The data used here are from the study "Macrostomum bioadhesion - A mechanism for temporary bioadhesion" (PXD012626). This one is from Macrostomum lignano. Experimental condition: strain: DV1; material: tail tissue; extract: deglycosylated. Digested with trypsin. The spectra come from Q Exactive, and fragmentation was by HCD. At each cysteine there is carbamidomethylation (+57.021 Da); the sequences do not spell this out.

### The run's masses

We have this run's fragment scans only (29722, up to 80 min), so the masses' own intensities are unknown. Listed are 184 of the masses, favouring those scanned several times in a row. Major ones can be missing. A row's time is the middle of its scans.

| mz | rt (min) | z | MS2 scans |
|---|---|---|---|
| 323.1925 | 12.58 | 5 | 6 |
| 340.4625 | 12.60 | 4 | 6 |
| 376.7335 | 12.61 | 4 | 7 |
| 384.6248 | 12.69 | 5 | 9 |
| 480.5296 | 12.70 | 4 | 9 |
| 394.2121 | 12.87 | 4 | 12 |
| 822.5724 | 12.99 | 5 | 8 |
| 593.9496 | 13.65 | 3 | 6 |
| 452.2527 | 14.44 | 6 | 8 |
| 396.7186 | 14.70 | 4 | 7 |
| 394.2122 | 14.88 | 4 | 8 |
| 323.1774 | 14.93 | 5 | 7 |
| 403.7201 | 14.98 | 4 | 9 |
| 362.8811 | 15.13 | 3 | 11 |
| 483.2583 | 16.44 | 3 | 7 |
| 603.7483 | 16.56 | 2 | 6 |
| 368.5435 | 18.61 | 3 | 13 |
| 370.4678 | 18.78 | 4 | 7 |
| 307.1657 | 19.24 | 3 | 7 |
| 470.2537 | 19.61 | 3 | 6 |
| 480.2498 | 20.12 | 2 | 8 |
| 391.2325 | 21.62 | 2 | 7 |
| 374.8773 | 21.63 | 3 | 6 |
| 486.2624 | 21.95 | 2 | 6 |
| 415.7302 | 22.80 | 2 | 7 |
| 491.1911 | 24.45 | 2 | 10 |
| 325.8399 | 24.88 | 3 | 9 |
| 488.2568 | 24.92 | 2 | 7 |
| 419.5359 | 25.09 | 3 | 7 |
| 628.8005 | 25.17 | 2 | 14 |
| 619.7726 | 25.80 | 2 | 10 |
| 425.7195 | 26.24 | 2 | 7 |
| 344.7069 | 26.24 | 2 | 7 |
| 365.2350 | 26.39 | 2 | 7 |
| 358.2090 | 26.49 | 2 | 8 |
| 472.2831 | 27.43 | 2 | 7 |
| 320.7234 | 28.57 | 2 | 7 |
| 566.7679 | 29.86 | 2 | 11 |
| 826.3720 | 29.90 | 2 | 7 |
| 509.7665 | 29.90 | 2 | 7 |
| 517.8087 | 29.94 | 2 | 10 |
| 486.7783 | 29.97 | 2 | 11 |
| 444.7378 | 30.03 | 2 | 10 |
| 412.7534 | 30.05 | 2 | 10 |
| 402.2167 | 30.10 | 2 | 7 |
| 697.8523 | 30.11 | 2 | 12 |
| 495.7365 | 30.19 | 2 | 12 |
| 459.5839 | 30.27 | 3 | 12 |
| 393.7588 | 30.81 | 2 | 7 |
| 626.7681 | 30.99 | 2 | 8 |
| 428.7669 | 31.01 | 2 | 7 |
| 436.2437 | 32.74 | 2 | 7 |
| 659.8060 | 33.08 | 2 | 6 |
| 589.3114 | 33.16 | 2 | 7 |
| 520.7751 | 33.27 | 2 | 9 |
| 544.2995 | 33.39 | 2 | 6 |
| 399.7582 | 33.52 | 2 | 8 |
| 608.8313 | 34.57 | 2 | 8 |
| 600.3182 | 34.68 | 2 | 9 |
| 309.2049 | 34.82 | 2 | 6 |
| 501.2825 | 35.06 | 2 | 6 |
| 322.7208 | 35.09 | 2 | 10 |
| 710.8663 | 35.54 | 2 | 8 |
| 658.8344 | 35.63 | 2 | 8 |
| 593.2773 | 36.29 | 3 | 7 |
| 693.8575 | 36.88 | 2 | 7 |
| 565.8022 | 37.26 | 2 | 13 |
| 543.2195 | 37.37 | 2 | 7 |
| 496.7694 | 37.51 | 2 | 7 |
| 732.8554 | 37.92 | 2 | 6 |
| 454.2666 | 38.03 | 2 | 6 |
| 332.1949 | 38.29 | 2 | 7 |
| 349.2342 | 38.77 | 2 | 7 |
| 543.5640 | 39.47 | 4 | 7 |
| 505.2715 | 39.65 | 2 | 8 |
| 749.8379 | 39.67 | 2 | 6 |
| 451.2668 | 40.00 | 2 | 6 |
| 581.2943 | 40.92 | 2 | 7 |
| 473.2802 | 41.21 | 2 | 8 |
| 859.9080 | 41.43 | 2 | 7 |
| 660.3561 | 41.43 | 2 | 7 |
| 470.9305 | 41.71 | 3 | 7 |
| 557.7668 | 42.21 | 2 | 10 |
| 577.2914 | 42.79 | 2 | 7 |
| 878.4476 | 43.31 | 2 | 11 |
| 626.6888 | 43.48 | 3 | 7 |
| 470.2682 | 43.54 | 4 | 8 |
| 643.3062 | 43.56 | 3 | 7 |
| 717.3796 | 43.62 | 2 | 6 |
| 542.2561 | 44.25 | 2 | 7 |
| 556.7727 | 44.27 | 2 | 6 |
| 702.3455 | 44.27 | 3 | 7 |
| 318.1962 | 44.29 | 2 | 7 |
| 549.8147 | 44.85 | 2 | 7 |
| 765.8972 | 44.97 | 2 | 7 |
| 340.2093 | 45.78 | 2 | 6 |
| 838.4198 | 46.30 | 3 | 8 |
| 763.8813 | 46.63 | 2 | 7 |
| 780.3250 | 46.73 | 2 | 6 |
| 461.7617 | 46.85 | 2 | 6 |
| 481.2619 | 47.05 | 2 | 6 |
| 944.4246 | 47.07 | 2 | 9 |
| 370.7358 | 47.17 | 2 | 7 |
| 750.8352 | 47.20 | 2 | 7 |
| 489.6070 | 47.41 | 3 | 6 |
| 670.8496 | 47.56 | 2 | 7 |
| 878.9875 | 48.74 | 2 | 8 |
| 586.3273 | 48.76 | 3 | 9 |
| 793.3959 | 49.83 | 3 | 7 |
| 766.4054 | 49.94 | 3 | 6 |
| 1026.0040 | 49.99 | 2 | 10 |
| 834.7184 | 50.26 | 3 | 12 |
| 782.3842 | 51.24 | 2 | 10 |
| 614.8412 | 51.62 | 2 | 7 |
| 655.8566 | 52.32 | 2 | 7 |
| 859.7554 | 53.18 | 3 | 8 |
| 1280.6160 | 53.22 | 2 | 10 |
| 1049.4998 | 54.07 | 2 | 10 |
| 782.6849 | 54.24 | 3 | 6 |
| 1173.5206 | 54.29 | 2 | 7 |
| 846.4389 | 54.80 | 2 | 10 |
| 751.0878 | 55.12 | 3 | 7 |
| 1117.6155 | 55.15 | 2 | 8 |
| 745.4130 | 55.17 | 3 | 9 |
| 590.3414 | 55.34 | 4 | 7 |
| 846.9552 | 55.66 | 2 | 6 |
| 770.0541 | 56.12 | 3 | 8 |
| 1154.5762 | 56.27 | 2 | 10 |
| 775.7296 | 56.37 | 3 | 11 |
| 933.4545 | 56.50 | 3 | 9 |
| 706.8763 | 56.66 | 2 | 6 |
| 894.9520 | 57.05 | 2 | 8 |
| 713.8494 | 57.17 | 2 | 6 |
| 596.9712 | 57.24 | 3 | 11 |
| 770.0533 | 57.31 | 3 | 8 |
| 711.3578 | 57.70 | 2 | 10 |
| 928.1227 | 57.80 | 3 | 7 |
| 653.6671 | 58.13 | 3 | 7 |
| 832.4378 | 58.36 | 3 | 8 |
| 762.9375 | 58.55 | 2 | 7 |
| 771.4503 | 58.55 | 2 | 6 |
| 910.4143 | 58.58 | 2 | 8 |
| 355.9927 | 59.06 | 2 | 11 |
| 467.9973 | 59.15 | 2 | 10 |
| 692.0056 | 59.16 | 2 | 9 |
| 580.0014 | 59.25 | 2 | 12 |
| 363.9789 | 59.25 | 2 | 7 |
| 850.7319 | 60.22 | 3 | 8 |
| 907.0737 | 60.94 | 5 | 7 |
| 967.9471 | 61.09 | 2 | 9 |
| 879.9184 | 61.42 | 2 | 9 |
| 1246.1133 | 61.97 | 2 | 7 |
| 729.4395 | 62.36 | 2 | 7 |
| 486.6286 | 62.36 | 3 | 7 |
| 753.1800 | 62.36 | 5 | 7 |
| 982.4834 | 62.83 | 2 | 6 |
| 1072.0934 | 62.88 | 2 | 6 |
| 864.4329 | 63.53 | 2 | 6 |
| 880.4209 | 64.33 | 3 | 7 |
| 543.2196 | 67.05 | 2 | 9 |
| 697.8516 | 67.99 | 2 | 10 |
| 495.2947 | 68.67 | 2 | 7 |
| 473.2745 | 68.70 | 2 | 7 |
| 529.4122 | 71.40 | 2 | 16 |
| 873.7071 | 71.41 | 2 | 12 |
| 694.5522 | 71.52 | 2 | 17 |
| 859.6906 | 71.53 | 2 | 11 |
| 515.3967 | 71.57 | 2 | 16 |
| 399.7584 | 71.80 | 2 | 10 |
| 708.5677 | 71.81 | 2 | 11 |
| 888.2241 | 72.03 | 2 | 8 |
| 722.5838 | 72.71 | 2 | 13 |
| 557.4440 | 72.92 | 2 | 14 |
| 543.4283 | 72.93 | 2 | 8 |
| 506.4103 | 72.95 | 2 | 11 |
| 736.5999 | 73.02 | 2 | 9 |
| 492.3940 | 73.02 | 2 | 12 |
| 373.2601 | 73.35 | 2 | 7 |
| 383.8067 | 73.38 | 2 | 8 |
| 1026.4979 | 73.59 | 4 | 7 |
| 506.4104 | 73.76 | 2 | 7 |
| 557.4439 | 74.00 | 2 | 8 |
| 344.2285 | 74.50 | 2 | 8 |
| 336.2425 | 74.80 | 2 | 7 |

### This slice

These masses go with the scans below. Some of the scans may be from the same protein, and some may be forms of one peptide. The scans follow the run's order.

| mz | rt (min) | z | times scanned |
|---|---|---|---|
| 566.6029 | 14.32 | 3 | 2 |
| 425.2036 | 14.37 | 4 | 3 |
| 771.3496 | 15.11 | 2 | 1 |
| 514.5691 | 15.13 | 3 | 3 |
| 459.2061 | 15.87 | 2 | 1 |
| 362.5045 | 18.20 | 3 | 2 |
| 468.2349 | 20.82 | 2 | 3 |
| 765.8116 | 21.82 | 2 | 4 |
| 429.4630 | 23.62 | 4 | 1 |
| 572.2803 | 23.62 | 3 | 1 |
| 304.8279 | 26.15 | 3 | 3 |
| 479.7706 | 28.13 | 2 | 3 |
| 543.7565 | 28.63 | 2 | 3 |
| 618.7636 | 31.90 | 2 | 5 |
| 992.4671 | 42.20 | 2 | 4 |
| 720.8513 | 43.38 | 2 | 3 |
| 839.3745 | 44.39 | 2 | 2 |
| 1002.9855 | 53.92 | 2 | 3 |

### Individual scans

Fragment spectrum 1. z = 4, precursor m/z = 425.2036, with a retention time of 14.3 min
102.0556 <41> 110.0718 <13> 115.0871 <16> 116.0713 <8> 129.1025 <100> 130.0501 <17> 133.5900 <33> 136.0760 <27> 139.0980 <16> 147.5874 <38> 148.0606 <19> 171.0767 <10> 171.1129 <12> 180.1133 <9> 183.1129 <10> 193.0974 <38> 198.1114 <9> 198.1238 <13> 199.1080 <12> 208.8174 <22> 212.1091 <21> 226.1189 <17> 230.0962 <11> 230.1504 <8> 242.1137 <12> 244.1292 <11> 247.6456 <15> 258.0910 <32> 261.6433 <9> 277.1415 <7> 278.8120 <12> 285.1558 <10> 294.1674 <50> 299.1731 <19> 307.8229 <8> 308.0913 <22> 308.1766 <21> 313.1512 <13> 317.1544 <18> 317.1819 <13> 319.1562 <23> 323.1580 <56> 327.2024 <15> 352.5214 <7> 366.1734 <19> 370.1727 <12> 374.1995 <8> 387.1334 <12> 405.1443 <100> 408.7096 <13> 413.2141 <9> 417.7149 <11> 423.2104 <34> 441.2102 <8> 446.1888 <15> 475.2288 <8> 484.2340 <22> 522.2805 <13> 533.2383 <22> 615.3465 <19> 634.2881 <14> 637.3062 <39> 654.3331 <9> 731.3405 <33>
Suggested sequence: RHEVDKSDPTKPCE
Estimated probability: 99%
Source protein: Uncharacterized protein (BOX15_Mlig017599g1, A0A267EEH9)
Fragment ions: 102.0556 (imm. E); 110.0718 (imm. H); 130.0501 (y1-H2O); 147.5874 (b2(2+)); 148.0606 (y1); 171.1129 (int PT-CO); 199.1080 (int PT); 212.1091 (b3(2+)); 230.0962 (int PC-CO); 230.1504 (int TK); 244.1292 (int DK); 258.0910 (int PC); 261.6433 (b4(2+)); 277.1415 (b2-NH3); 294.1674 (b2); 308.0913 (y2); 319.1562 (b5(2+)); 323.1580 (b8(3+)); 327.2024 (int PTK); 366.1734 (y6(2+)); 374.1995 (b6-H2O(2+)); 387.1334 (y3-H2O); 405.1443 (y3); 417.7149 (b7-H2O(2+)); 423.2104 (b3); 446.1888 (int DKSD); 475.2288 (b8-H2O(2+)); 484.2340 (b8(2+)); 522.2805 (b4); 533.2383 (y4); 634.2881 (y5); 637.3062 (b5); 731.3405 (y6)

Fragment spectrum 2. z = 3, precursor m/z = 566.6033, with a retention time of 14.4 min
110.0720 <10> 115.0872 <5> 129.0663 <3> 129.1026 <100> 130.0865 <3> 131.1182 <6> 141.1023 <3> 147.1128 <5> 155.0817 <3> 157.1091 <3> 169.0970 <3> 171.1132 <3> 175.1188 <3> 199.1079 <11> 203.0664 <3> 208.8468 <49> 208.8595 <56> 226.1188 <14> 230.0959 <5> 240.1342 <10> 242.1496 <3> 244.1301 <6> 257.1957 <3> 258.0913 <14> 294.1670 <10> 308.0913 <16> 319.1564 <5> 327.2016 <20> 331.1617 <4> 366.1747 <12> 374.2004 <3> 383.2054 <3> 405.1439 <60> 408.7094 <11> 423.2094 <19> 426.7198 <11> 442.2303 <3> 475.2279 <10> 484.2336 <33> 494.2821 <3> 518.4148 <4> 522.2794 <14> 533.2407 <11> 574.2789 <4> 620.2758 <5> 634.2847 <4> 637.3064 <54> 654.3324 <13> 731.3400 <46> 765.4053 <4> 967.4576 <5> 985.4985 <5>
The same neutral mass as scan 1, at another charge and at about the same time. Recurring here: that scan's b5(2+), b8(2+), y2, y3, y4, y5, y6 and y6(2+).
Suggested sequence: RHEVDKSDPTKPCE
Estimated probability: 99%
Source protein: Uncharacterized protein (BOX15_Mlig017599g1, A0A267EEH9)
Fragment ions: 110.0720 (imm. H); 171.1132 (int PT-CO); 199.1079 (int PT); 203.0664 (int SD); 230.0959 (int PC-CO); 244.1301 (int DK); 258.0913 (int PC); 294.1670 (b2); 308.0913 (y2); 319.1564 (b5(2+)); 327.2016 (int PTK); 331.1617 (int DKS); 366.1747 (y6(2+)); 374.2004 (b6-H2O(2+)); 383.2054 (b6(2+)); 405.1439 (y3); 423.2094 (b3); 426.7198 (b7(2+)); 442.2303 (int DPTK); 475.2279 (b8-H2O(2+)); 484.2336 (b8(2+)); 494.2821 (a4); 522.2794 (b4); 533.2407 (y4); 574.2789 (b10-H2O(2+)); 620.2758 (b5-NH3); 634.2847 (y5); 637.3064 (b5); 731.3400 (y6); 765.4053 (b6); 967.4576 (b8)

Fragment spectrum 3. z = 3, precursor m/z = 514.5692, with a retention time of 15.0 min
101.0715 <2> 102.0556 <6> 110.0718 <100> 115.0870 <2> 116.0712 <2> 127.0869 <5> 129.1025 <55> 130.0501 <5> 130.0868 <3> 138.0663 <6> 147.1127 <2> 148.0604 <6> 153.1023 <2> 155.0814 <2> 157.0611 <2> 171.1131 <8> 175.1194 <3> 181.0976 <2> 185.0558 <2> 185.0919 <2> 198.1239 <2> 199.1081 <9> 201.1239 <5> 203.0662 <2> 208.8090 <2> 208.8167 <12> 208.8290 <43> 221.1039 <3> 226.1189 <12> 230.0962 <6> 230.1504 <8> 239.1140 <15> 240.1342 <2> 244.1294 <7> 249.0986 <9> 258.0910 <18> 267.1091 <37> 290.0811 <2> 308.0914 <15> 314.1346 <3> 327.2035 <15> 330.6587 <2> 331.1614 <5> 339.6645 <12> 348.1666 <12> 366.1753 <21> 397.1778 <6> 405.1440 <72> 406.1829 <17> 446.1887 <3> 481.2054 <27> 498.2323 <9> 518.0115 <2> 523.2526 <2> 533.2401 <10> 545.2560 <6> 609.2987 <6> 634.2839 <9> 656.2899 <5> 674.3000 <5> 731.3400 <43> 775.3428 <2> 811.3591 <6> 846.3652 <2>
Compared with scan 1, this peptide measures about 156.10 Da lighter. Recurring here: scan 1's y1, y2, y3, y4, y5 and y6. Moved by the same mass, divided by the ion's charge: that scan's b3 to 267.1091 (b2 here), b4 to 366.1753 (b3 here), b5 to 481.2054 (b4 here), b8(2+) to 406.1829 (b7(2+) here).
Suggested sequence: HEVDKSDPTKPCE
Estimated probability: 99%
Source protein: Uncharacterized protein (BOX15_Mlig017599g1, A0A267EEH9)
Fragment ions: 102.0556 (imm. E); 110.0718 (imm. H); 130.0501 (y1-H2O); 148.0604 (y1); 171.1131 (int PT-CO); 181.0976 (int PT-H2O); 185.0558 (int SD-H2O); 199.1081 (int PT); 203.0662 (int SD); 230.0962 (int PC-CO); 230.1504 (int TK); 239.1140 (a2); 244.1294 (int DK); 249.0986 (b2-H2O); 258.0910 (int PC); 267.1091 (b2); 290.0811 (y2-H2O); 308.0914 (y2); 314.1346 (int DPT); 327.2035 (int PTK); 331.1614 (int DKS); 339.6645 (b6-H2O(2+)); 348.1666 (b3-H2O); 366.1753 (b3); 397.1778 (b7-H2O(2+)); 405.1440 (y3); 406.1829 (b7(2+)); 446.1887 (int DKSD); 481.2054 (b4); 533.2401 (y4); 609.2987 (b5); 634.2839 (y5); 731.3400 (y6); 811.3591 (b7); 846.3652 (y7)

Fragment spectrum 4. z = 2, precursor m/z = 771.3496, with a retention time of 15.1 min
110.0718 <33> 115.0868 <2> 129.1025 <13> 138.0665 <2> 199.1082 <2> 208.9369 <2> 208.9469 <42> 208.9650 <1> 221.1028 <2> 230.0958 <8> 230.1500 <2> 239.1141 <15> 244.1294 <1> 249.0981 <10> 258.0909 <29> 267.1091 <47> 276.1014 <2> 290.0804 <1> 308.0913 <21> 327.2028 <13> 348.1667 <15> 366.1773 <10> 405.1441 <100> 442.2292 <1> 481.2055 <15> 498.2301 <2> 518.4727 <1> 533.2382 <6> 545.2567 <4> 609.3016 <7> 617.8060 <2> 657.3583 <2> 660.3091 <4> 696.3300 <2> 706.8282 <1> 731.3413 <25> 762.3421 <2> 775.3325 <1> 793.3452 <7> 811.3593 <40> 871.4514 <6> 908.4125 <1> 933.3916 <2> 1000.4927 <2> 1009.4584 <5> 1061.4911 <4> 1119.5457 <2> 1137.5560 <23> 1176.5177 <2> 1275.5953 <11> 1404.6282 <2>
Same neutral mass as scan 3, in a different charge state and at about the same time. The peaks in common include scan 3's b3, b4, b5, b7, y2, y3, y4 and y6.
Suggested sequence: HEVDKSDPTKPCE
Estimated probability: 99%
Source protein: Uncharacterized protein (BOX15_Mlig017599g1, A0A267EEH9)
Fragment ions: 110.0718 (imm. H); 199.1082 (int PT); 230.0958 (int PC-CO); 230.1500 (int TK); 239.1141 (a2); 244.1294 (int DK); 249.0981 (b2-H2O); 258.0909 (int PC); 267.1091 (b2); 290.0804 (y2-H2O); 308.0913 (y2); 327.2028 (int PTK); 348.1667 (b3-H2O); 366.1773 (b3); 405.1441 (y3); 442.2292 (int DPTK); 481.2055 (b4); 533.2382 (y4); 609.3016 (b5); 617.8060 (b11(2+)); 696.3300 (b6); 731.3413 (y6); 762.3421 (parent-H2O(2+)); 793.3452 (b7-H2O); 811.3593 (b7); 908.4125 (b8); 933.3916 (y8); 1009.4584 (b9); 1061.4911 (y9); 1119.5457 (b10-H2O); 1137.5560 (b10); 1176.5177 (y10); 1275.5953 (y11); 1404.6282 (y12)

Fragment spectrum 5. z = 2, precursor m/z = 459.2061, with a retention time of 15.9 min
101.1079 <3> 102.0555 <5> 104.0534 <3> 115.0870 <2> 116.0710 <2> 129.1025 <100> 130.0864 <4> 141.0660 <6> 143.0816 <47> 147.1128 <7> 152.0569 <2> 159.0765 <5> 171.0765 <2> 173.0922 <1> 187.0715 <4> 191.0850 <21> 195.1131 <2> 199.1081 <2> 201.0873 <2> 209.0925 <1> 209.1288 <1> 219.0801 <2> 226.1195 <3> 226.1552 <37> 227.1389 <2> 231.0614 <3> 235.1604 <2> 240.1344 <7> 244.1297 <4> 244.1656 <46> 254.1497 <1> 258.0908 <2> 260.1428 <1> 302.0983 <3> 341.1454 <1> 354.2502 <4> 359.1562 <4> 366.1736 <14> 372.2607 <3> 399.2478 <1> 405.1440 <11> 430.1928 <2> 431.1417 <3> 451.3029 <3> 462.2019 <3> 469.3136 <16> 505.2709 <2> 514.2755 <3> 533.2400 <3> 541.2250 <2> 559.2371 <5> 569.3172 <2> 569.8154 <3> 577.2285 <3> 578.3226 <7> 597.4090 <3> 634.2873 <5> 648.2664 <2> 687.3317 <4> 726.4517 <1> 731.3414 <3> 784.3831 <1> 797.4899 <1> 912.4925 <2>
Suggested sequence: ADPTKPCE
Estimated probability: 90%
Source protein: a variant or close relative of Uncharacterized protein (BOX15_Mlig017599g1, A0A267EEH9)
Fragment ions: 101.1079 (imm. K); 102.0555 (imm. E); 159.0765 (a2); 187.0715 (b2); 366.1736 (y6(2+)); 405.1440 (y3); 533.2400 (y4); 634.2873 (y5); 731.3414 (y6)

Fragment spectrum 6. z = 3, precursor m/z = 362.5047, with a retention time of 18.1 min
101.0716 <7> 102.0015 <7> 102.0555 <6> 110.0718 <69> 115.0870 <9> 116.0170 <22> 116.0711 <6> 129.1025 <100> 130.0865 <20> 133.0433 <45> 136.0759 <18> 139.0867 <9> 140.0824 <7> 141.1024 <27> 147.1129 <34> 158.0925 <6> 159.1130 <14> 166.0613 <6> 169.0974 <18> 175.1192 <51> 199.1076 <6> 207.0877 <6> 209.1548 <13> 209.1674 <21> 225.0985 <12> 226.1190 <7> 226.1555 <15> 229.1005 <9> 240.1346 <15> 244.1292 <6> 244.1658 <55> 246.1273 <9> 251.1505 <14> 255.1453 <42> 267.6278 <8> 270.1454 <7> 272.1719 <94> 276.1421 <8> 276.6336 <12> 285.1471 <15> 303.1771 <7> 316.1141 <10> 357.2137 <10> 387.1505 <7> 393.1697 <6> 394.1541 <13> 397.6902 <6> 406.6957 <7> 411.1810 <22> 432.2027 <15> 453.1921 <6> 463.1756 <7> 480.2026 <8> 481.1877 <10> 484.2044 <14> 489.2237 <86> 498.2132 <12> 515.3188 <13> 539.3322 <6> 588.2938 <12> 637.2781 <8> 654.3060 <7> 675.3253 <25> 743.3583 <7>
Suggested sequence: CLHSVGCPR
Estimated probability: 99%
Source protein: Uncharacterized protein (BOX15_Mlig007627g1, A0A267ENW8)
Fragment ions: 110.0718 (imm. H); 133.0433 (a1); 158.0925 (y1-NH3); 175.1192 (y1); 207.0877 (int HS-H2O); 225.0985 (int HS); 226.1190 (int SVG-H2O); 244.1292 (int SVG); 246.1273 (a2); 251.1505 (int LH); 255.1453 (y2-NH3); 272.1719 (y2); 393.1697 (b3-H2O); 397.6902 (y7-H2O(2+)); 406.6957 (y7(2+)); 411.1810 (b3); 432.2027 (y3); 480.2026 (b4-H2O); 489.2237 (y4); 498.2132 (b4); 588.2938 (y5); 654.3060 (b6); 675.3253 (y6)

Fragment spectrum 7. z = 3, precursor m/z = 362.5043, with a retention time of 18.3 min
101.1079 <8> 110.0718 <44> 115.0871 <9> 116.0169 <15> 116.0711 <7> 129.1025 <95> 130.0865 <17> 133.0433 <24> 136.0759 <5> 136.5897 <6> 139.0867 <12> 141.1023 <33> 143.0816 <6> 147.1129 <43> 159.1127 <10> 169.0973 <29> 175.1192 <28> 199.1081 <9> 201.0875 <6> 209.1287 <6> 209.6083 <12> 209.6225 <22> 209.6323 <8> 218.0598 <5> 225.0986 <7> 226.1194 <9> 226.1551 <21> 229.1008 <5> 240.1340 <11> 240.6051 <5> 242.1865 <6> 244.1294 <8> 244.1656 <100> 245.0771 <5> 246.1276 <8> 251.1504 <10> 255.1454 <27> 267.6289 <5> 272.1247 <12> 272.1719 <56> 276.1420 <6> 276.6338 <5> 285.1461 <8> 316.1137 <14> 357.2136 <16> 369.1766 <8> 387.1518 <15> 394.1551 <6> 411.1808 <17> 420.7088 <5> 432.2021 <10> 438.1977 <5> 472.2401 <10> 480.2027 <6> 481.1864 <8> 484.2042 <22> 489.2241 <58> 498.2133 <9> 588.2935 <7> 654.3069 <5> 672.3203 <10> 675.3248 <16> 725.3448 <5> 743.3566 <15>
The same precursor as scan 6 and at about the same time. Recurring here: that scan's b4, b6, y1, y2, y3, y4, y5 and y6.
Suggested sequence: CLHSVGCPR
Estimated probability: 99%
Source protein: Uncharacterized protein (BOX15_Mlig007627g1, A0A267ENW8)
Fragment ions: 110.0718 (imm. H); 133.0433 (a1); 136.5897 (y2(2+)); 175.1192 (y1); 226.1194 (int SVG-H2O); 240.6051 (b4-H2O(2+)); 244.1294 (int SVG); 246.1276 (a2); 255.1454 (y2-NH3); 272.1719 (y2); 411.1808 (b3); 432.2021 (y3); 480.2027 (b4-H2O); 489.2241 (y4); 498.2133 (b4); 588.2935 (y5); 654.3069 (b6); 675.3248 (y6)

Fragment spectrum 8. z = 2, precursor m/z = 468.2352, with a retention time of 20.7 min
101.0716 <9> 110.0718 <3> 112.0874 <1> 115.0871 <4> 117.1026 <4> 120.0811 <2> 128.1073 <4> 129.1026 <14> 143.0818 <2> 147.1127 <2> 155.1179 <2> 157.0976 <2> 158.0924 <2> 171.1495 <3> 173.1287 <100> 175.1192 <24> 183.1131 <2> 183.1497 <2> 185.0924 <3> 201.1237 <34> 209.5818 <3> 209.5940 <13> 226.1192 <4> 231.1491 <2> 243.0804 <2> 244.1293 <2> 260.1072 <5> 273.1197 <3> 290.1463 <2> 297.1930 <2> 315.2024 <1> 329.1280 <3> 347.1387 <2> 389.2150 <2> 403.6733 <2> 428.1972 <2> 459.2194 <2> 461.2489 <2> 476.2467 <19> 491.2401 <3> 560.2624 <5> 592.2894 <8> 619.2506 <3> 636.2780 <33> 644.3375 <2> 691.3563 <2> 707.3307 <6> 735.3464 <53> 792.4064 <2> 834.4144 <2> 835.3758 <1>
Suggested sequence: TVVCSVDR
Estimated probability: 99%
Source protein: Uncharacterized protein (BOX15_Mlig007627g1, A0A267ENW8)
Fragment ions: 112.0874 (imm. R-NH3); 158.0924 (y1-NH3); 173.1287 (a2); 175.1192 (y1); 183.1131 (b2-H2O); 201.1237 (b2); 260.1072 (int VC); 273.1197 (y2-NH3); 290.1463 (y2); 329.1280 (int VCS-H2O); 347.1387 (int VCS); 389.2150 (y3); 459.2194 (y4-NH3); 476.2467 (y4); 619.2506 (y5-NH3); 636.2780 (y5); 735.3464 (y6); 834.4144 (y7)

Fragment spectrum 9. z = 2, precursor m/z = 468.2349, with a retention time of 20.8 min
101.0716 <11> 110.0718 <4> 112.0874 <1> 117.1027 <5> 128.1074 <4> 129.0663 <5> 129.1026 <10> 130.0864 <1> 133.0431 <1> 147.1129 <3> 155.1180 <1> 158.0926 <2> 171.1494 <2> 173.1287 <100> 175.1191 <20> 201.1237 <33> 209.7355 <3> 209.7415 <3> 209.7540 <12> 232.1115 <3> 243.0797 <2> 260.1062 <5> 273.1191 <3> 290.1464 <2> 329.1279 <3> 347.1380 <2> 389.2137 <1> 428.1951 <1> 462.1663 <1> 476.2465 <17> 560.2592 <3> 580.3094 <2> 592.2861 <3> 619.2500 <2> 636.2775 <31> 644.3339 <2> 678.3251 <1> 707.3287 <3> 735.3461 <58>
The same precursor as scan 8 and at about the same time. Shared peaks include that scan's b2, y1, y2, y3, y4, y5 and y6.
Suggested sequence: TVVCSVDR
Estimated probability: 99%
Source protein: Uncharacterized protein (BOX15_Mlig007627g1, A0A267ENW8)
Fragment ions: 112.0874 (imm. R-NH3); 133.0431 (imm. C(cam)); 158.0926 (y1-NH3); 173.1287 (a2); 175.1191 (y1); 201.1237 (b2); 232.1115 (int VC-CO); 260.1062 (int VC); 273.1191 (y2-NH3); 290.1464 (y2); 329.1279 (int VCS-H2O); 347.1380 (int VCS); 389.2137 (y3); 462.1663 (int CSVD); 476.2465 (y4); 619.2500 (y5-NH3); 636.2775 (y5); 735.3461 (y6)

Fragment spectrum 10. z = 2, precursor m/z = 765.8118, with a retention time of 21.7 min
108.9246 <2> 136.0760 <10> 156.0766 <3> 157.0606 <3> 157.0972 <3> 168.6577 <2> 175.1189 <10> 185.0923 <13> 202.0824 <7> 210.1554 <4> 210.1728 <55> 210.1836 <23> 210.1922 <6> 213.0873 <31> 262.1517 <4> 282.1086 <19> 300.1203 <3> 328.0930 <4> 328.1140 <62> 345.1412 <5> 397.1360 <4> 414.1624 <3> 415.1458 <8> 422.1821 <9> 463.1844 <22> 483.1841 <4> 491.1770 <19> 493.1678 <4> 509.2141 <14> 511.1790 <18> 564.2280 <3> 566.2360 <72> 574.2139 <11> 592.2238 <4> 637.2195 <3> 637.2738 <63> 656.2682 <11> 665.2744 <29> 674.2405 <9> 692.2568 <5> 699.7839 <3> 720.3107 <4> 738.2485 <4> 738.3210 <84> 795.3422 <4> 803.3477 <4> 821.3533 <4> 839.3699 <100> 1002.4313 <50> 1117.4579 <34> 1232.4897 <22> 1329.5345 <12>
Suggested sequence: GGSPDDYTTAGSCSR
Estimated probability: 99%
Source protein: Uncharacterized protein (BOX15_Mlig017599g1, A0A267EEH9)
Fragment ions: 136.0760 (imm. Y); 157.0972 (int SP-CO); 175.1189 (y1); 185.0923 (int SP); 202.0824 (b3); 213.0873 (int PD); 262.1517 (y2); 282.1086 (int SPD-H2O); 300.1203 (int SPD); 328.1140 (int PDD); 414.1624 (b5); 415.1458 (int SPDD); 422.1821 (y3); 491.1770 (int PDDY); 509.2141 (y4); 511.1790 (b6-H2O); 566.2360 (y5); 592.2238 (int PDDYT); 637.2738 (y6); 656.2682 (y12-H2O(2+)); 665.2744 (y12(2+)); 674.2405 (b7-H2O); 692.2568 (b7); 699.7839 (y13-H2O(2+)); 720.3107 (y7-H2O); 738.3210 (y7); 821.3533 (y8-H2O); 839.3699 (y8); 1002.4313 (y9); 1117.4579 (y10); 1232.4897 (y11); 1329.5345 (y12)

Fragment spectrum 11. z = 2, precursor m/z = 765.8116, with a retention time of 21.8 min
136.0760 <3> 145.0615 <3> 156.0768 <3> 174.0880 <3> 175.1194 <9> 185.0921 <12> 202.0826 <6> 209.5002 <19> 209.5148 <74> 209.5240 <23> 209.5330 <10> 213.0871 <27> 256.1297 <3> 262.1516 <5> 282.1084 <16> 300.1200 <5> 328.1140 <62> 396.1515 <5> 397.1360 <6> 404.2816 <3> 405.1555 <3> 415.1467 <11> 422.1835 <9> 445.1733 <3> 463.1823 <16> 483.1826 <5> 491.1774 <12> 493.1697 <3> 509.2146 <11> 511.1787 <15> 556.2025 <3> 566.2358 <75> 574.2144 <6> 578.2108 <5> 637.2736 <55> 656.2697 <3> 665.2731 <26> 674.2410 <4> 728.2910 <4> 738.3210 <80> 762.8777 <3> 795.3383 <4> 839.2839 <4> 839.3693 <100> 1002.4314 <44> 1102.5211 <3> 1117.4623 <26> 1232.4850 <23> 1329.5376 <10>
Same precursor as scan 10 and at about the same time. Shared peaks include scan 10's y6, y7, y8, y9, y10, y11, y12 and y12(2+).
Suggested sequence: GGSPDDYTTAGSCSR
Estimated probability: 99%
Source protein: Uncharacterized protein (BOX15_Mlig017599g1, A0A267EEH9)
Fragment ions: 136.0760 (imm. Y); 145.0615 (int GS); 174.0880 (a3); 175.1194 (y1); 185.0921 (int SP); 202.0826 (b3); 213.0871 (int PD); 262.1516 (y2); 282.1084 (int SPD-H2O); 300.1200 (int SPD); 328.1140 (int PDD); 396.1515 (b5-H2O); 405.1555 (y3-NH3); 415.1467 (int SPDD); 422.1835 (y3); 491.1774 (int PDDY); 509.2146 (y4); 511.1787 (b6-H2O); 566.2358 (y5); 637.2736 (y6); 656.2697 (y12-H2O(2+)); 665.2731 (y12(2+)); 674.2410 (b7-H2O); 728.2910 (y14-H2O(2+)); 738.3210 (y7); 839.3693 (y8); 1002.4314 (y9); 1117.4623 (y10); 1232.4850 (y11); 1329.5376 (y12)

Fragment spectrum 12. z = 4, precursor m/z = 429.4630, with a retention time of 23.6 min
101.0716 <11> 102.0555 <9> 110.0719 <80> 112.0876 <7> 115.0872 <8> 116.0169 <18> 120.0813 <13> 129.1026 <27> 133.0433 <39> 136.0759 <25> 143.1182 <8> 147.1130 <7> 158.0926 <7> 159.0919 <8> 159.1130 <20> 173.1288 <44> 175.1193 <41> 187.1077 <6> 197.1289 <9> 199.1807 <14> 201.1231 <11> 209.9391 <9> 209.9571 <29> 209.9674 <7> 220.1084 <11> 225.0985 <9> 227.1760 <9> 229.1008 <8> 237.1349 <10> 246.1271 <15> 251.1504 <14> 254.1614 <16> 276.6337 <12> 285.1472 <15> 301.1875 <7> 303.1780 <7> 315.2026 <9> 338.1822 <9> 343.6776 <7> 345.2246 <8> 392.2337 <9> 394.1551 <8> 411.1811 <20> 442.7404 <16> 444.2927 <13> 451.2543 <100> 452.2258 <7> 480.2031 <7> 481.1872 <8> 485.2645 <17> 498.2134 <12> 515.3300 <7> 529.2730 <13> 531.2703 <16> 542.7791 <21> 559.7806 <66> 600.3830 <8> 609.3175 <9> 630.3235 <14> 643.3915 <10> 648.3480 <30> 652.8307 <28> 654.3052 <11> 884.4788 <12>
Relative to scan 6, the neutral mass is about 629.33 Da heavier. Recurring here: that scan's b3, b4, b6 and y1.
Suggested sequence: CLHSVGCPRPVNYR
Estimated probability: 99%
Source protein: Uncharacterized protein (BOX15_Mlig007627g1, A0A267ENW8)
Fragment ions: 110.0719 (imm. H); 112.0876 (imm. R-NH3); 133.0433 (a1); 136.0759 (imm. Y); 158.0926 (y1-NH3); 159.1130 (int SV-CO); 175.1193 (y1); 187.1077 (int SV); 197.1289 (int PV); 225.0985 (int HS); 246.1271 (a2); 251.1504 (int LH); 254.1614 (int PR); 338.1822 (y2); 411.1811 (b3); 442.7404 (y7-NH3(2+)); 451.2543 (y7(2+)); 452.2258 (y3); 480.2031 (b4-H2O); 498.2134 (b4); 531.2703 (y8(2+)); 559.7806 (y9(2+)); 609.3175 (y10(2+)); 648.3480 (y5); 652.8307 (y11(2+)); 654.3052 (b6); 884.4788 (y7-NH3)

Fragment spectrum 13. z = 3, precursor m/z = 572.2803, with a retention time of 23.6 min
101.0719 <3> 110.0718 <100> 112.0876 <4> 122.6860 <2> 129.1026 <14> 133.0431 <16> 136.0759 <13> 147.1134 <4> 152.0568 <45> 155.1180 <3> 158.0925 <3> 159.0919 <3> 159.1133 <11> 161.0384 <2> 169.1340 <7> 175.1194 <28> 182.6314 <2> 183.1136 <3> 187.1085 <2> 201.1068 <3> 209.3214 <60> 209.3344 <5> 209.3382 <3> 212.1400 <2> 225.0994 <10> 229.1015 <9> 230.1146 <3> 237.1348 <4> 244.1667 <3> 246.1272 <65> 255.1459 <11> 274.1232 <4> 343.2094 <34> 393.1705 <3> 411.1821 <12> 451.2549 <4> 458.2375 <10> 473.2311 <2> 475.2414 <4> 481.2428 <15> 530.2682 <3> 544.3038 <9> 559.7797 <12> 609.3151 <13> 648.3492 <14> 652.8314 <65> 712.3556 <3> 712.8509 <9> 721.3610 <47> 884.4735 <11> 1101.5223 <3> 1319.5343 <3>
The same neutral mass as scan 12, in a different charge state and at about the same time. Shared peaks include scan 12's b3, y1, y5, y7(2+), y9(2+), y10(2+) and y11(2+).
Suggested sequence: CLHSVGCPRPVNYR
Estimated probability: 99%
Source protein: Uncharacterized protein (BOX15_Mlig007627g1, A0A267ENW8)
Fragment ions: 110.0718 (imm. H); 112.0876 (imm. R-NH3); 133.0431 (a1); 136.0759 (imm. Y); 158.0925 (y1-NH3); 159.1133 (int SV-CO); 175.1194 (y1); 187.1085 (int SV); 225.0994 (int HS); 246.1272 (a2); 274.1232 (b2); 393.1705 (b3-H2O); 411.1821 (b3); 451.2549 (y7(2+)); 481.2428 (y12(3+)); 559.7797 (y9(2+)); 609.3151 (y10(2+)); 648.3492 (y5); 652.8314 (y11(2+)); 712.3556 (y12-H2O(2+)); 712.8509 (y12-NH3(2+)); 721.3610 (y12(2+)); 884.4735 (y7-NH3); 1101.5223 (y9-NH3)

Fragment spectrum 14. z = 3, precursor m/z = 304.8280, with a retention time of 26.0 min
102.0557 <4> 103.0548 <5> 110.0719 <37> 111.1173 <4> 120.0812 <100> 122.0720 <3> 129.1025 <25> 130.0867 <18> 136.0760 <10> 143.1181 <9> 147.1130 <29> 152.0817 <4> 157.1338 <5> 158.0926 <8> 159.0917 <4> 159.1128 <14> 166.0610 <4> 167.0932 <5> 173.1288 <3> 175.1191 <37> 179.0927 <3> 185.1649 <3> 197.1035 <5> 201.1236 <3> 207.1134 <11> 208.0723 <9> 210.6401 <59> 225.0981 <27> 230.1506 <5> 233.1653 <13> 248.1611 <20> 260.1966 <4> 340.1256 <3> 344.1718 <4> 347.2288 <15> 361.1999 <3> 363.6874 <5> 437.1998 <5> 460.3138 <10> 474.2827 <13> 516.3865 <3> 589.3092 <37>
Suggested sequence: VSHDIWR
Estimated probability: 95%
Source protein: Uncharacterized protein (BOX15_Mlig007627g1, A0A267ENW8)
Fragment ions: 110.0719 (imm. H); 158.0926 (y1-NH3); 159.0917 (imm. W); 159.1128 (a2); 175.1191 (y1); 340.1256 (int SHD); 344.1718 (y2-NH3); 361.1999 (y2); 363.6874 (y5(2+)); 474.2827 (y3); 589.3092 (y4)

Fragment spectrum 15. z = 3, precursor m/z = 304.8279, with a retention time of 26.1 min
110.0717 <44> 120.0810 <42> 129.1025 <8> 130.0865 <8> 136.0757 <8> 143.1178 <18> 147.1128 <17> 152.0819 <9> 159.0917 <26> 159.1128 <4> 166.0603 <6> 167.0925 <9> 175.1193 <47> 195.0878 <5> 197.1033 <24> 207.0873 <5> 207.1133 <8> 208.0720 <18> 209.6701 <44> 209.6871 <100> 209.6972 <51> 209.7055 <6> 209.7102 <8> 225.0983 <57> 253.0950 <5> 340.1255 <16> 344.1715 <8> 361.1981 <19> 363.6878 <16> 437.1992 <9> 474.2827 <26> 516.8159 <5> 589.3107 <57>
The same precursor as scan 14 and at about the same time. Shared peaks include that scan's y1, y2, y3, y4 and y5(2+).
Suggested sequence: VSHDIWR
Estimated probability: 95%
Source protein: Uncharacterized protein (BOX15_Mlig007627g1, A0A267ENW8)
Fragment ions: 110.0717 (imm. H); 159.0917 (imm. W); 159.1128 (a2); 175.1193 (y1); 340.1255 (int SHD); 344.1715 (y2-NH3); 361.1981 (y2); 363.6878 (y5(2+)); 474.2827 (y3); 589.3107 (y4)

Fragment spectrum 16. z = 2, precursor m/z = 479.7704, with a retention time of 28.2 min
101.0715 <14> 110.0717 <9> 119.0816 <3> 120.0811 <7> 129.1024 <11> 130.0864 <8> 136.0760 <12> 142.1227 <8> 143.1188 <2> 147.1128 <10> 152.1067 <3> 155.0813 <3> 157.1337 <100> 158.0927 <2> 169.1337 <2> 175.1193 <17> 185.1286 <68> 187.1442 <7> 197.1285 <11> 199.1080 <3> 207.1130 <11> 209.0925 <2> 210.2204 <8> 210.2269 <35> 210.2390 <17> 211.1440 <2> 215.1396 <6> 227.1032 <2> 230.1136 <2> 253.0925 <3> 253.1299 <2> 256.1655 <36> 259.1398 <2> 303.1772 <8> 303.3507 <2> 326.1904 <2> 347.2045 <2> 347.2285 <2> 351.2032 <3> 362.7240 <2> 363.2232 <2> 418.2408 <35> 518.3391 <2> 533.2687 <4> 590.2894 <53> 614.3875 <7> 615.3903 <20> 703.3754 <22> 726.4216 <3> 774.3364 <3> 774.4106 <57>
Suggested sequence: LAALSAEQR
Estimated probability: 75%
Other candidates: something unlisted, probability 25%
Source protein: 5-formyltetrahydrofolate cyclo-ligase (BOX15_Mlig017521g3, A0A267ERL4), if the peptide is right
Fragment ions: 101.0715 (imm. Q); 157.1337 (a2); 158.0927 (y1-NH3); 175.1193 (y1); 185.1286 (b2); 256.1655 (b3); 303.1772 (y2); 590.2894 (y5); 703.3754 (y6); 774.4106 (y7)

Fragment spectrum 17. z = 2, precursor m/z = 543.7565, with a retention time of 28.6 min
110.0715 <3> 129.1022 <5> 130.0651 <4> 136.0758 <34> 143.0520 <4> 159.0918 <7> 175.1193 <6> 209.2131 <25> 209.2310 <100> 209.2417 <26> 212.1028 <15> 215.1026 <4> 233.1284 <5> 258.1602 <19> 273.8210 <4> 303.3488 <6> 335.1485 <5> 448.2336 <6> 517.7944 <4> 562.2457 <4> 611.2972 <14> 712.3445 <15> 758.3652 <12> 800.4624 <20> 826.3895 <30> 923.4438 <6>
Suggested sequence: YPNTYICR
Estimated probability: 99%
Source protein: Uncharacterized protein (BOX15_Mlig007627g1, A0A267ENW8)
Fragment ions: 136.0758 (imm. Y); 175.1193 (y1); 233.1284 (a2); 335.1485 (y2); 448.2336 (y3); 611.2972 (y4); 712.3445 (y5); 826.3895 (y6); 923.4438 (y7)

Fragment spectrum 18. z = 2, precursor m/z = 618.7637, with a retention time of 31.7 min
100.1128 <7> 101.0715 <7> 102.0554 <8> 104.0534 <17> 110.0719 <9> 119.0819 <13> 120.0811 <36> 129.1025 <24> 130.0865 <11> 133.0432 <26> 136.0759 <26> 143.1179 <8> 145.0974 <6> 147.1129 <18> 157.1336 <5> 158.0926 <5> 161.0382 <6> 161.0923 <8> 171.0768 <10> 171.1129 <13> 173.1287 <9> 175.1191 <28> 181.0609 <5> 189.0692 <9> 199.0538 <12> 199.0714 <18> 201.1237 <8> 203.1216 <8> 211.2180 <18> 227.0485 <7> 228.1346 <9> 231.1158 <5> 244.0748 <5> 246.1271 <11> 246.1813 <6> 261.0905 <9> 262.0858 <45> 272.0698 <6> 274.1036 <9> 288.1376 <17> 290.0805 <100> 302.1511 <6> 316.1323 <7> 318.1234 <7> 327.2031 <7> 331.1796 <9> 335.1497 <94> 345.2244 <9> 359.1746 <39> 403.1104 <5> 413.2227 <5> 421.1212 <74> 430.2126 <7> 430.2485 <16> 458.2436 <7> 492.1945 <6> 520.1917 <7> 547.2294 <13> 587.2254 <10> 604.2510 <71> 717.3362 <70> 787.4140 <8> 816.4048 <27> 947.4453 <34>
Suggested sequence: CEMVLGPDCR
Estimated probability: 99%
Source protein: Uncharacterized protein (BOX15_Mlig017599g1, A0A267EEH9)
Fragment ions: 102.0554 (imm. E); 104.0534 (imm. M); 133.0432 (a1); 143.1179 (int LG-CO); 158.0926 (y1-NH3); 171.1129 (int LG); 175.1191 (y1); 203.1216 (int MV-CO); 231.1158 (int MV); 261.0905 (int EM); 262.0858 (a2); 272.0698 (b2-H2O); 290.0805 (b2); 318.1234 (y2-NH3); 335.1497 (y2); 359.1746 (y6(2+)); 403.1104 (b3-H2O); 421.1212 (b3); 492.1945 (a4); 520.1917 (b4); 547.2294 (y4); 587.2254 (y5-NH3); 604.2510 (y5); 717.3362 (y6); 816.4048 (y7); 947.4453 (y8)

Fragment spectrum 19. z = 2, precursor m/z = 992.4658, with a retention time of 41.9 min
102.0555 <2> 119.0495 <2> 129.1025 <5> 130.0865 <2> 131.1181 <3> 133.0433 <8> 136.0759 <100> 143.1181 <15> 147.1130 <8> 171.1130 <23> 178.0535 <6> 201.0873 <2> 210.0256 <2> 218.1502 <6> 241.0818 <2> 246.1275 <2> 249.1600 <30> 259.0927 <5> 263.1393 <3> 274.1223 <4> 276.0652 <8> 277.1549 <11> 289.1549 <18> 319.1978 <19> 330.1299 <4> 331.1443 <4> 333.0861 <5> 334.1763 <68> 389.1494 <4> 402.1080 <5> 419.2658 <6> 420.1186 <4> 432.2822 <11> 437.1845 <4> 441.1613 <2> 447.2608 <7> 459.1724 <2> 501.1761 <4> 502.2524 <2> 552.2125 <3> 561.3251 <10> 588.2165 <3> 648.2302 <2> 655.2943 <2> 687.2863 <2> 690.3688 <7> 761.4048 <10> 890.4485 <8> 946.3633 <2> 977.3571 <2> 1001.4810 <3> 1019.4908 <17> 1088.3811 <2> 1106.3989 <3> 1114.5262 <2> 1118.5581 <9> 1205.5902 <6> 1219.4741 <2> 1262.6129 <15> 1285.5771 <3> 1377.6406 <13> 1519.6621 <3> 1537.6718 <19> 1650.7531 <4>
Suggested sequence: AVYICDGSVEEAEEITAK
Estimated probability: 99%
Source protein: Uncharacterized protein (BOX15_Mlig007627g1, A0A267ENW8)
Fragment ions: 102.0555 (imm. E); 129.1025 (y1-H2O); 130.0865 (y1-NH3); 133.0433 (imm. C(cam)); 136.0759 (imm. Y); 143.1181 (a2); 147.1130 (y1); 171.1130 (b2); 201.0873 (int EA); 218.1502 (y2); 241.0818 (int EE-H2O); 246.1275 (int IC-CO); 249.1600 (int YI-CO); 259.0927 (int EE); 263.1393 (int VY); 274.1223 (int IC); 276.0652 (int CD); 277.1549 (int YI); 319.1978 (y3); 330.1299 (int EEA); 333.0861 (int CDG); 334.1763 (b3); 389.1494 (int ICD); 419.2658 (a4); 420.1186 (int CDGS); 432.2822 (y4); 437.1845 (int YIC); 447.2608 (b4); 459.1724 (int EEAE); 552.2125 (int YICD); 561.3251 (y5); 690.3688 (y6); 761.4048 (y7); 890.4485 (y8); 1001.4810 (y9-H2O); 1019.4908 (y9); 1118.5581 (y10); 1205.5902 (y11); 1262.6129 (y12); 1377.6406 (y13); 1519.6621 (y14-H2O); 1537.6718 (y14); 1650.7531 (y15)

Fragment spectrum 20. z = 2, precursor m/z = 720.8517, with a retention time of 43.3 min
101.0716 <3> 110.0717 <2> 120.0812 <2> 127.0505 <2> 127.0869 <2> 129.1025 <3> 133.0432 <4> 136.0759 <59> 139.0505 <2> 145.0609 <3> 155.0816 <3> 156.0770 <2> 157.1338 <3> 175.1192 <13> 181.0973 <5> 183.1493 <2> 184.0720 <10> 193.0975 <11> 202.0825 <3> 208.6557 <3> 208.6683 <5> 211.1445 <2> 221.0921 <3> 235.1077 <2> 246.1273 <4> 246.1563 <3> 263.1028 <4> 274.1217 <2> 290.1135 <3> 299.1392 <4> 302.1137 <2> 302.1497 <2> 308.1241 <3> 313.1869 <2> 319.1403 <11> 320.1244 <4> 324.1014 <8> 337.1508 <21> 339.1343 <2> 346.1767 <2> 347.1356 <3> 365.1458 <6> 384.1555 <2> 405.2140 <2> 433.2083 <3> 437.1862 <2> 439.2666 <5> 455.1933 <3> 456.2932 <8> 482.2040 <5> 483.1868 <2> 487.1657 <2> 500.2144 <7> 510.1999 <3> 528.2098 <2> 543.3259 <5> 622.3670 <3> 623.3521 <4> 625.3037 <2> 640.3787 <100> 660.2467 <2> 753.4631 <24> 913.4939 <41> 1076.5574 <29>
Suggested sequence: GSGYYCLPSPLAR
Estimated probability: 99%
Source protein: Uncharacterized protein (BOX15_Mlig017599g1, A0A267EEH9)
Fragment ions: 127.0505 (b2-H2O); 133.0432 (imm. C(cam)); 136.0759 (imm. Y); 145.0609 (b2); 175.1192 (y1); 183.1493 (int LP-CO); 184.0720 (b3-H2O); 193.0975 (int GY-CO); 202.0825 (b3); 211.1445 (int LP); 221.0921 (int GY); 246.1273 (int CL-CO); 246.1563 (y2); 274.1217 (int CL); 290.1135 (int SGY-H2O); 308.1241 (int SGY); 324.1014 (int YC); 337.1508 (a4); 347.1356 (b4-H2O); 365.1458 (b4); 384.1555 (int GYY); 437.1862 (int YCL); 439.2666 (y4-NH3); 456.2932 (y4); 487.1657 (int YYC); 500.2144 (a5); 510.1999 (b5-H2O); 528.2098 (b5); 543.3259 (y5); 622.3670 (y6-H2O); 623.3521 (y6-NH3); 640.3787 (y6); 753.4631 (y7); 913.4939 (y8); 1076.5574 (y9)

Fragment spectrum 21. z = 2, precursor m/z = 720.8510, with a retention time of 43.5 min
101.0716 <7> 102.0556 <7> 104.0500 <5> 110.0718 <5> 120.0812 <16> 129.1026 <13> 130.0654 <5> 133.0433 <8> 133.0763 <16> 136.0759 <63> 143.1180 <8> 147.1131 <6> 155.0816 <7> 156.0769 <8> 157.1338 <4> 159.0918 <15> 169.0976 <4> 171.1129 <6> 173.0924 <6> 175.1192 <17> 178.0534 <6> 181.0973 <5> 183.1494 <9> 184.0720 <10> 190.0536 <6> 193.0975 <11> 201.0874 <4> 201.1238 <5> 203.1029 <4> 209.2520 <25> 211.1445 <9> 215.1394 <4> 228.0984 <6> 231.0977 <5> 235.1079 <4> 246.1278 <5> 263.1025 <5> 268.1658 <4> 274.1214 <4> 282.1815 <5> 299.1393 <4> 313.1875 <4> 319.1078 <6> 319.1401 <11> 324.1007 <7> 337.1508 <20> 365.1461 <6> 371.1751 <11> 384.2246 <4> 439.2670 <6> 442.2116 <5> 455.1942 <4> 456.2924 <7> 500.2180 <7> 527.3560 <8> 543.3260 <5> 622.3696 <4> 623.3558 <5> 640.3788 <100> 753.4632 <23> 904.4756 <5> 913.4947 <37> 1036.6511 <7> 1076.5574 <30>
Same precursor as scan 20 and at about the same time. The peaks in common include scan 20's b4, y1, y4, y5, y6, y7, y8 and y9.
Suggested sequence: GSGYYCLPSPLAR
Estimated probability: 99%
Source protein: Uncharacterized protein (BOX15_Mlig017599g1, A0A267EEH9)
Fragment ions: 133.0433 (imm. C(cam)); 136.0759 (imm. Y); 175.1192 (y1); 183.1494 (int LP-CO); 184.0720 (b3-H2O); 211.1445 (int LP); 246.1278 (int CL-CO); 274.1214 (int CL); 282.1815 (int PLA); 324.1007 (int YC); 337.1508 (a4); 365.1461 (b4); 371.1751 (int CLP); 439.2670 (y4-NH3); 456.2924 (y4); 543.3260 (y5); 622.3696 (y6-H2O); 623.3558 (y6-NH3); 640.3788 (y6); 753.4632 (y7); 913.4947 (y8); 1076.5574 (y9)

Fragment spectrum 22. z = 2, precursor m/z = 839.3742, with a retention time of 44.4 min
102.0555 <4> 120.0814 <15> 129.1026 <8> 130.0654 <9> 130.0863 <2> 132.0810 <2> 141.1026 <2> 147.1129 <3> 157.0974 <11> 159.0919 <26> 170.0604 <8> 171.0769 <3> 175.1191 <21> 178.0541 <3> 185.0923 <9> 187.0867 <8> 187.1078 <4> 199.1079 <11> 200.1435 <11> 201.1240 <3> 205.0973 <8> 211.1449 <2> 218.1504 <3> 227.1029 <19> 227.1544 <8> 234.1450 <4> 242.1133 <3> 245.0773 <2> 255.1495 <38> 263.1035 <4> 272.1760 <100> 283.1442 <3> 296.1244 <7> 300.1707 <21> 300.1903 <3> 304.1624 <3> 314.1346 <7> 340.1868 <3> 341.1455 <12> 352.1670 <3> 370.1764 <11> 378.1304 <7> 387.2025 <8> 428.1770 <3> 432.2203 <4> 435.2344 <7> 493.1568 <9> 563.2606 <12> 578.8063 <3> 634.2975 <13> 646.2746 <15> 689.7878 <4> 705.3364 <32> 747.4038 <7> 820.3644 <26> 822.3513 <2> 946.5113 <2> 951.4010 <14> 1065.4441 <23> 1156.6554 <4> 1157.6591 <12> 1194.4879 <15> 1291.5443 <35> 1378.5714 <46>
Suggested sequence: WISPENMDAAMQER
Estimated probability: 99%
Source protein: Uncharacterized protein (BOX15_Mlig007627g1, A0A267ENW8)
Fragment ions: 102.0555 (imm. E); 157.0974 (int SP-CO); 159.0919 (imm. W); 175.1191 (y1); 185.0923 (int SP); 199.1079 (int PE-CO); 201.1240 (int IS); 227.1029 (int PE); 272.1760 (a2); 296.1244 (int SPE-H2O); 300.1707 (b2); 304.1624 (y2); 314.1346 (int SPE); 341.1455 (int PEN); 387.2025 (b3); 428.1770 (int SPEN); 432.2203 (y3); 563.2606 (y4); 634.2975 (y5); 646.2746 (y11(2+)); 689.7878 (y12(2+)); 705.3364 (y6); 820.3644 (y7); 951.4010 (y8); 1065.4441 (y9); 1194.4879 (y10); 1291.5443 (y11); 1378.5714 (y12)

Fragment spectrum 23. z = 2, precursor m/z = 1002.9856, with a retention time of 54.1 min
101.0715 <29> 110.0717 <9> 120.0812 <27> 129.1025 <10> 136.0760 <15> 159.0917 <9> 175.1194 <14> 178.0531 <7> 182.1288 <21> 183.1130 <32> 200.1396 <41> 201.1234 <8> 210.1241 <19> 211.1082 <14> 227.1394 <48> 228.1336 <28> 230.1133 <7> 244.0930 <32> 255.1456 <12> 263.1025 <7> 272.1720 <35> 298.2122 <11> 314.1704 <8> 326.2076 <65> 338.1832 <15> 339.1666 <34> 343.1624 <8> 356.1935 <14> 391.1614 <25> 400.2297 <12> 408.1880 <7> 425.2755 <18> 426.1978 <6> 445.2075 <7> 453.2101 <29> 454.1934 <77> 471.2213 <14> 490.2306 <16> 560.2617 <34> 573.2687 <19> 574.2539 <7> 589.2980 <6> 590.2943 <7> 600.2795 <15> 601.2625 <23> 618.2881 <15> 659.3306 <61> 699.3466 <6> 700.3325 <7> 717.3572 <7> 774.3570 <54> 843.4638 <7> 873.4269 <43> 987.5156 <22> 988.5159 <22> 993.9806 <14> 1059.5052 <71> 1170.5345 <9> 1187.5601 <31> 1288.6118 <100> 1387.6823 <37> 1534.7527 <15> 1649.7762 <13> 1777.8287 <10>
Suggested sequence: QVQDFVTQWVDVCQPR
Estimated probability: 99%
Source protein: Uncharacterized protein (BOX15_Mlig007627g1, A0A267ENW8)
Fragment ions: 101.0715 (a1); 120.0812 (imm. F); 159.0917 (imm. W); 175.1194 (y1); 183.1130 (int VT-H2O); 200.1396 (a2); 201.1234 (int VT); 210.1241 (b2-H2O); 211.1082 (b2-NH3); 228.1336 (b2); 230.1133 (int TQ); 244.0930 (int QD); 255.1456 (y2-NH3); 263.1025 (int DF); 272.1720 (y2); 314.1704 (int VDV); 338.1832 (b3-H2O); 339.1666 (b3-NH3); 343.1624 (int VQD); 356.1935 (b3); 391.1614 (int QDF); 400.2297 (y3); 453.2101 (b4-H2O); 454.1934 (b4-NH3); 471.2213 (b4); 490.2306 (int VQDF); 560.2617 (y4); 590.2943 (a5); 600.2795 (b5-H2O); 601.2625 (b5-NH3); 618.2881 (b5); 659.3306 (y5); 699.3466 (b6-H2O); 700.3325 (b6-NH3); 717.3572 (b6); 774.3570 (y6); 873.4269 (y7); 993.9806 (parent-H2O(2+)); 1059.5052 (y8); 1170.5345 (y9-NH3); 1187.5601 (y9); 1288.6118 (y10); 1387.6823 (y11); 1534.7527 (y12); 1649.7762 (y13); 1777.8287 (y14)

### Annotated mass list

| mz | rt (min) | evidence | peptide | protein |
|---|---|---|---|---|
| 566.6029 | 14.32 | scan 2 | RHEVDKSDPTKPCE | Uncharacterized protein (A0A267EEH9) |
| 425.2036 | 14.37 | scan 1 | RHEVDKSDPTKPCE | Uncharacterized protein (A0A267EEH9) |
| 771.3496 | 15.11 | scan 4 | HEVDKSDPTKPCE | Uncharacterized protein (A0A267EEH9) |
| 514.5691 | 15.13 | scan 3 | HEVDKSDPTKPCE | Uncharacterized protein (A0A267EEH9) |
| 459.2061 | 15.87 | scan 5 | ADPTKPCE | a variant or close relative of Uncharacterized protein (A0A267EEH9) |
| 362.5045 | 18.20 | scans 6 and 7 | CLHSVGCPR | Uncharacterized protein (A0A267ENW8) |
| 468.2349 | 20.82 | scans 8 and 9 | TVVCSVDR | Uncharacterized protein (A0A267ENW8) |
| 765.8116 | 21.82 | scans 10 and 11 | GGSPDDYTTAGSCSR | Uncharacterized protein (A0A267EEH9) |
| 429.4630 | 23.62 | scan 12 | CLHSVGCPRPVNYR | Uncharacterized protein (A0A267ENW8) |
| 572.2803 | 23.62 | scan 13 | CLHSVGCPRPVNYR | Uncharacterized protein (A0A267ENW8) |
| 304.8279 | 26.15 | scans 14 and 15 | VSHDIWR | Uncharacterized protein (A0A267ENW8) |
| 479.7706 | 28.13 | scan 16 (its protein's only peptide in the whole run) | LAALSAEQR (uncertain) | 5-formyltetrahydrofolate cyclo-ligase (A0A267ERL4), if the peptide is right (rests on one peptide) |
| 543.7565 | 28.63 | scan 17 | YPNTYICR | Uncharacterized protein (A0A267ENW8) |
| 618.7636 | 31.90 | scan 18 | CEMVLGPDCR | Uncharacterized protein (A0A267EEH9) |
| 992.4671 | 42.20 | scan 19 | AVYICDGSVEEAEEITAK | Uncharacterized protein (A0A267ENW8) |
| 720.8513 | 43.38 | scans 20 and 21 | GSGYYCLPSPLAR | Uncharacterized protein (A0A267EEH9) |
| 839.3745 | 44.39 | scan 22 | WISPENMDAAMQER | Uncharacterized protein (A0A267ENW8) |
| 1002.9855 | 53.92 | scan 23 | QVQDFVTQWVDVCQPR | Uncharacterized protein (A0A267ENW8) |

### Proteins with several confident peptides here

- Scans 1, 2, 3, 4, 5, 10, 11, 18, 20 and 21: 6 peptides of Uncharacterized protein (BOX15_Mlig017599g1, A0A267EEH9) or of its close relatives.
- Scans 6, 7, 8, 9, 12, 13, 14, 15, 17, 19, 22 and 23: 8 peptides of Uncharacterized protein (BOX15_Mlig007627g1, A0A267ENW8). These scans cover residues 35-68, 81-88, 101-108, 126-139, 186-192 and 202-215 of its 633 residues.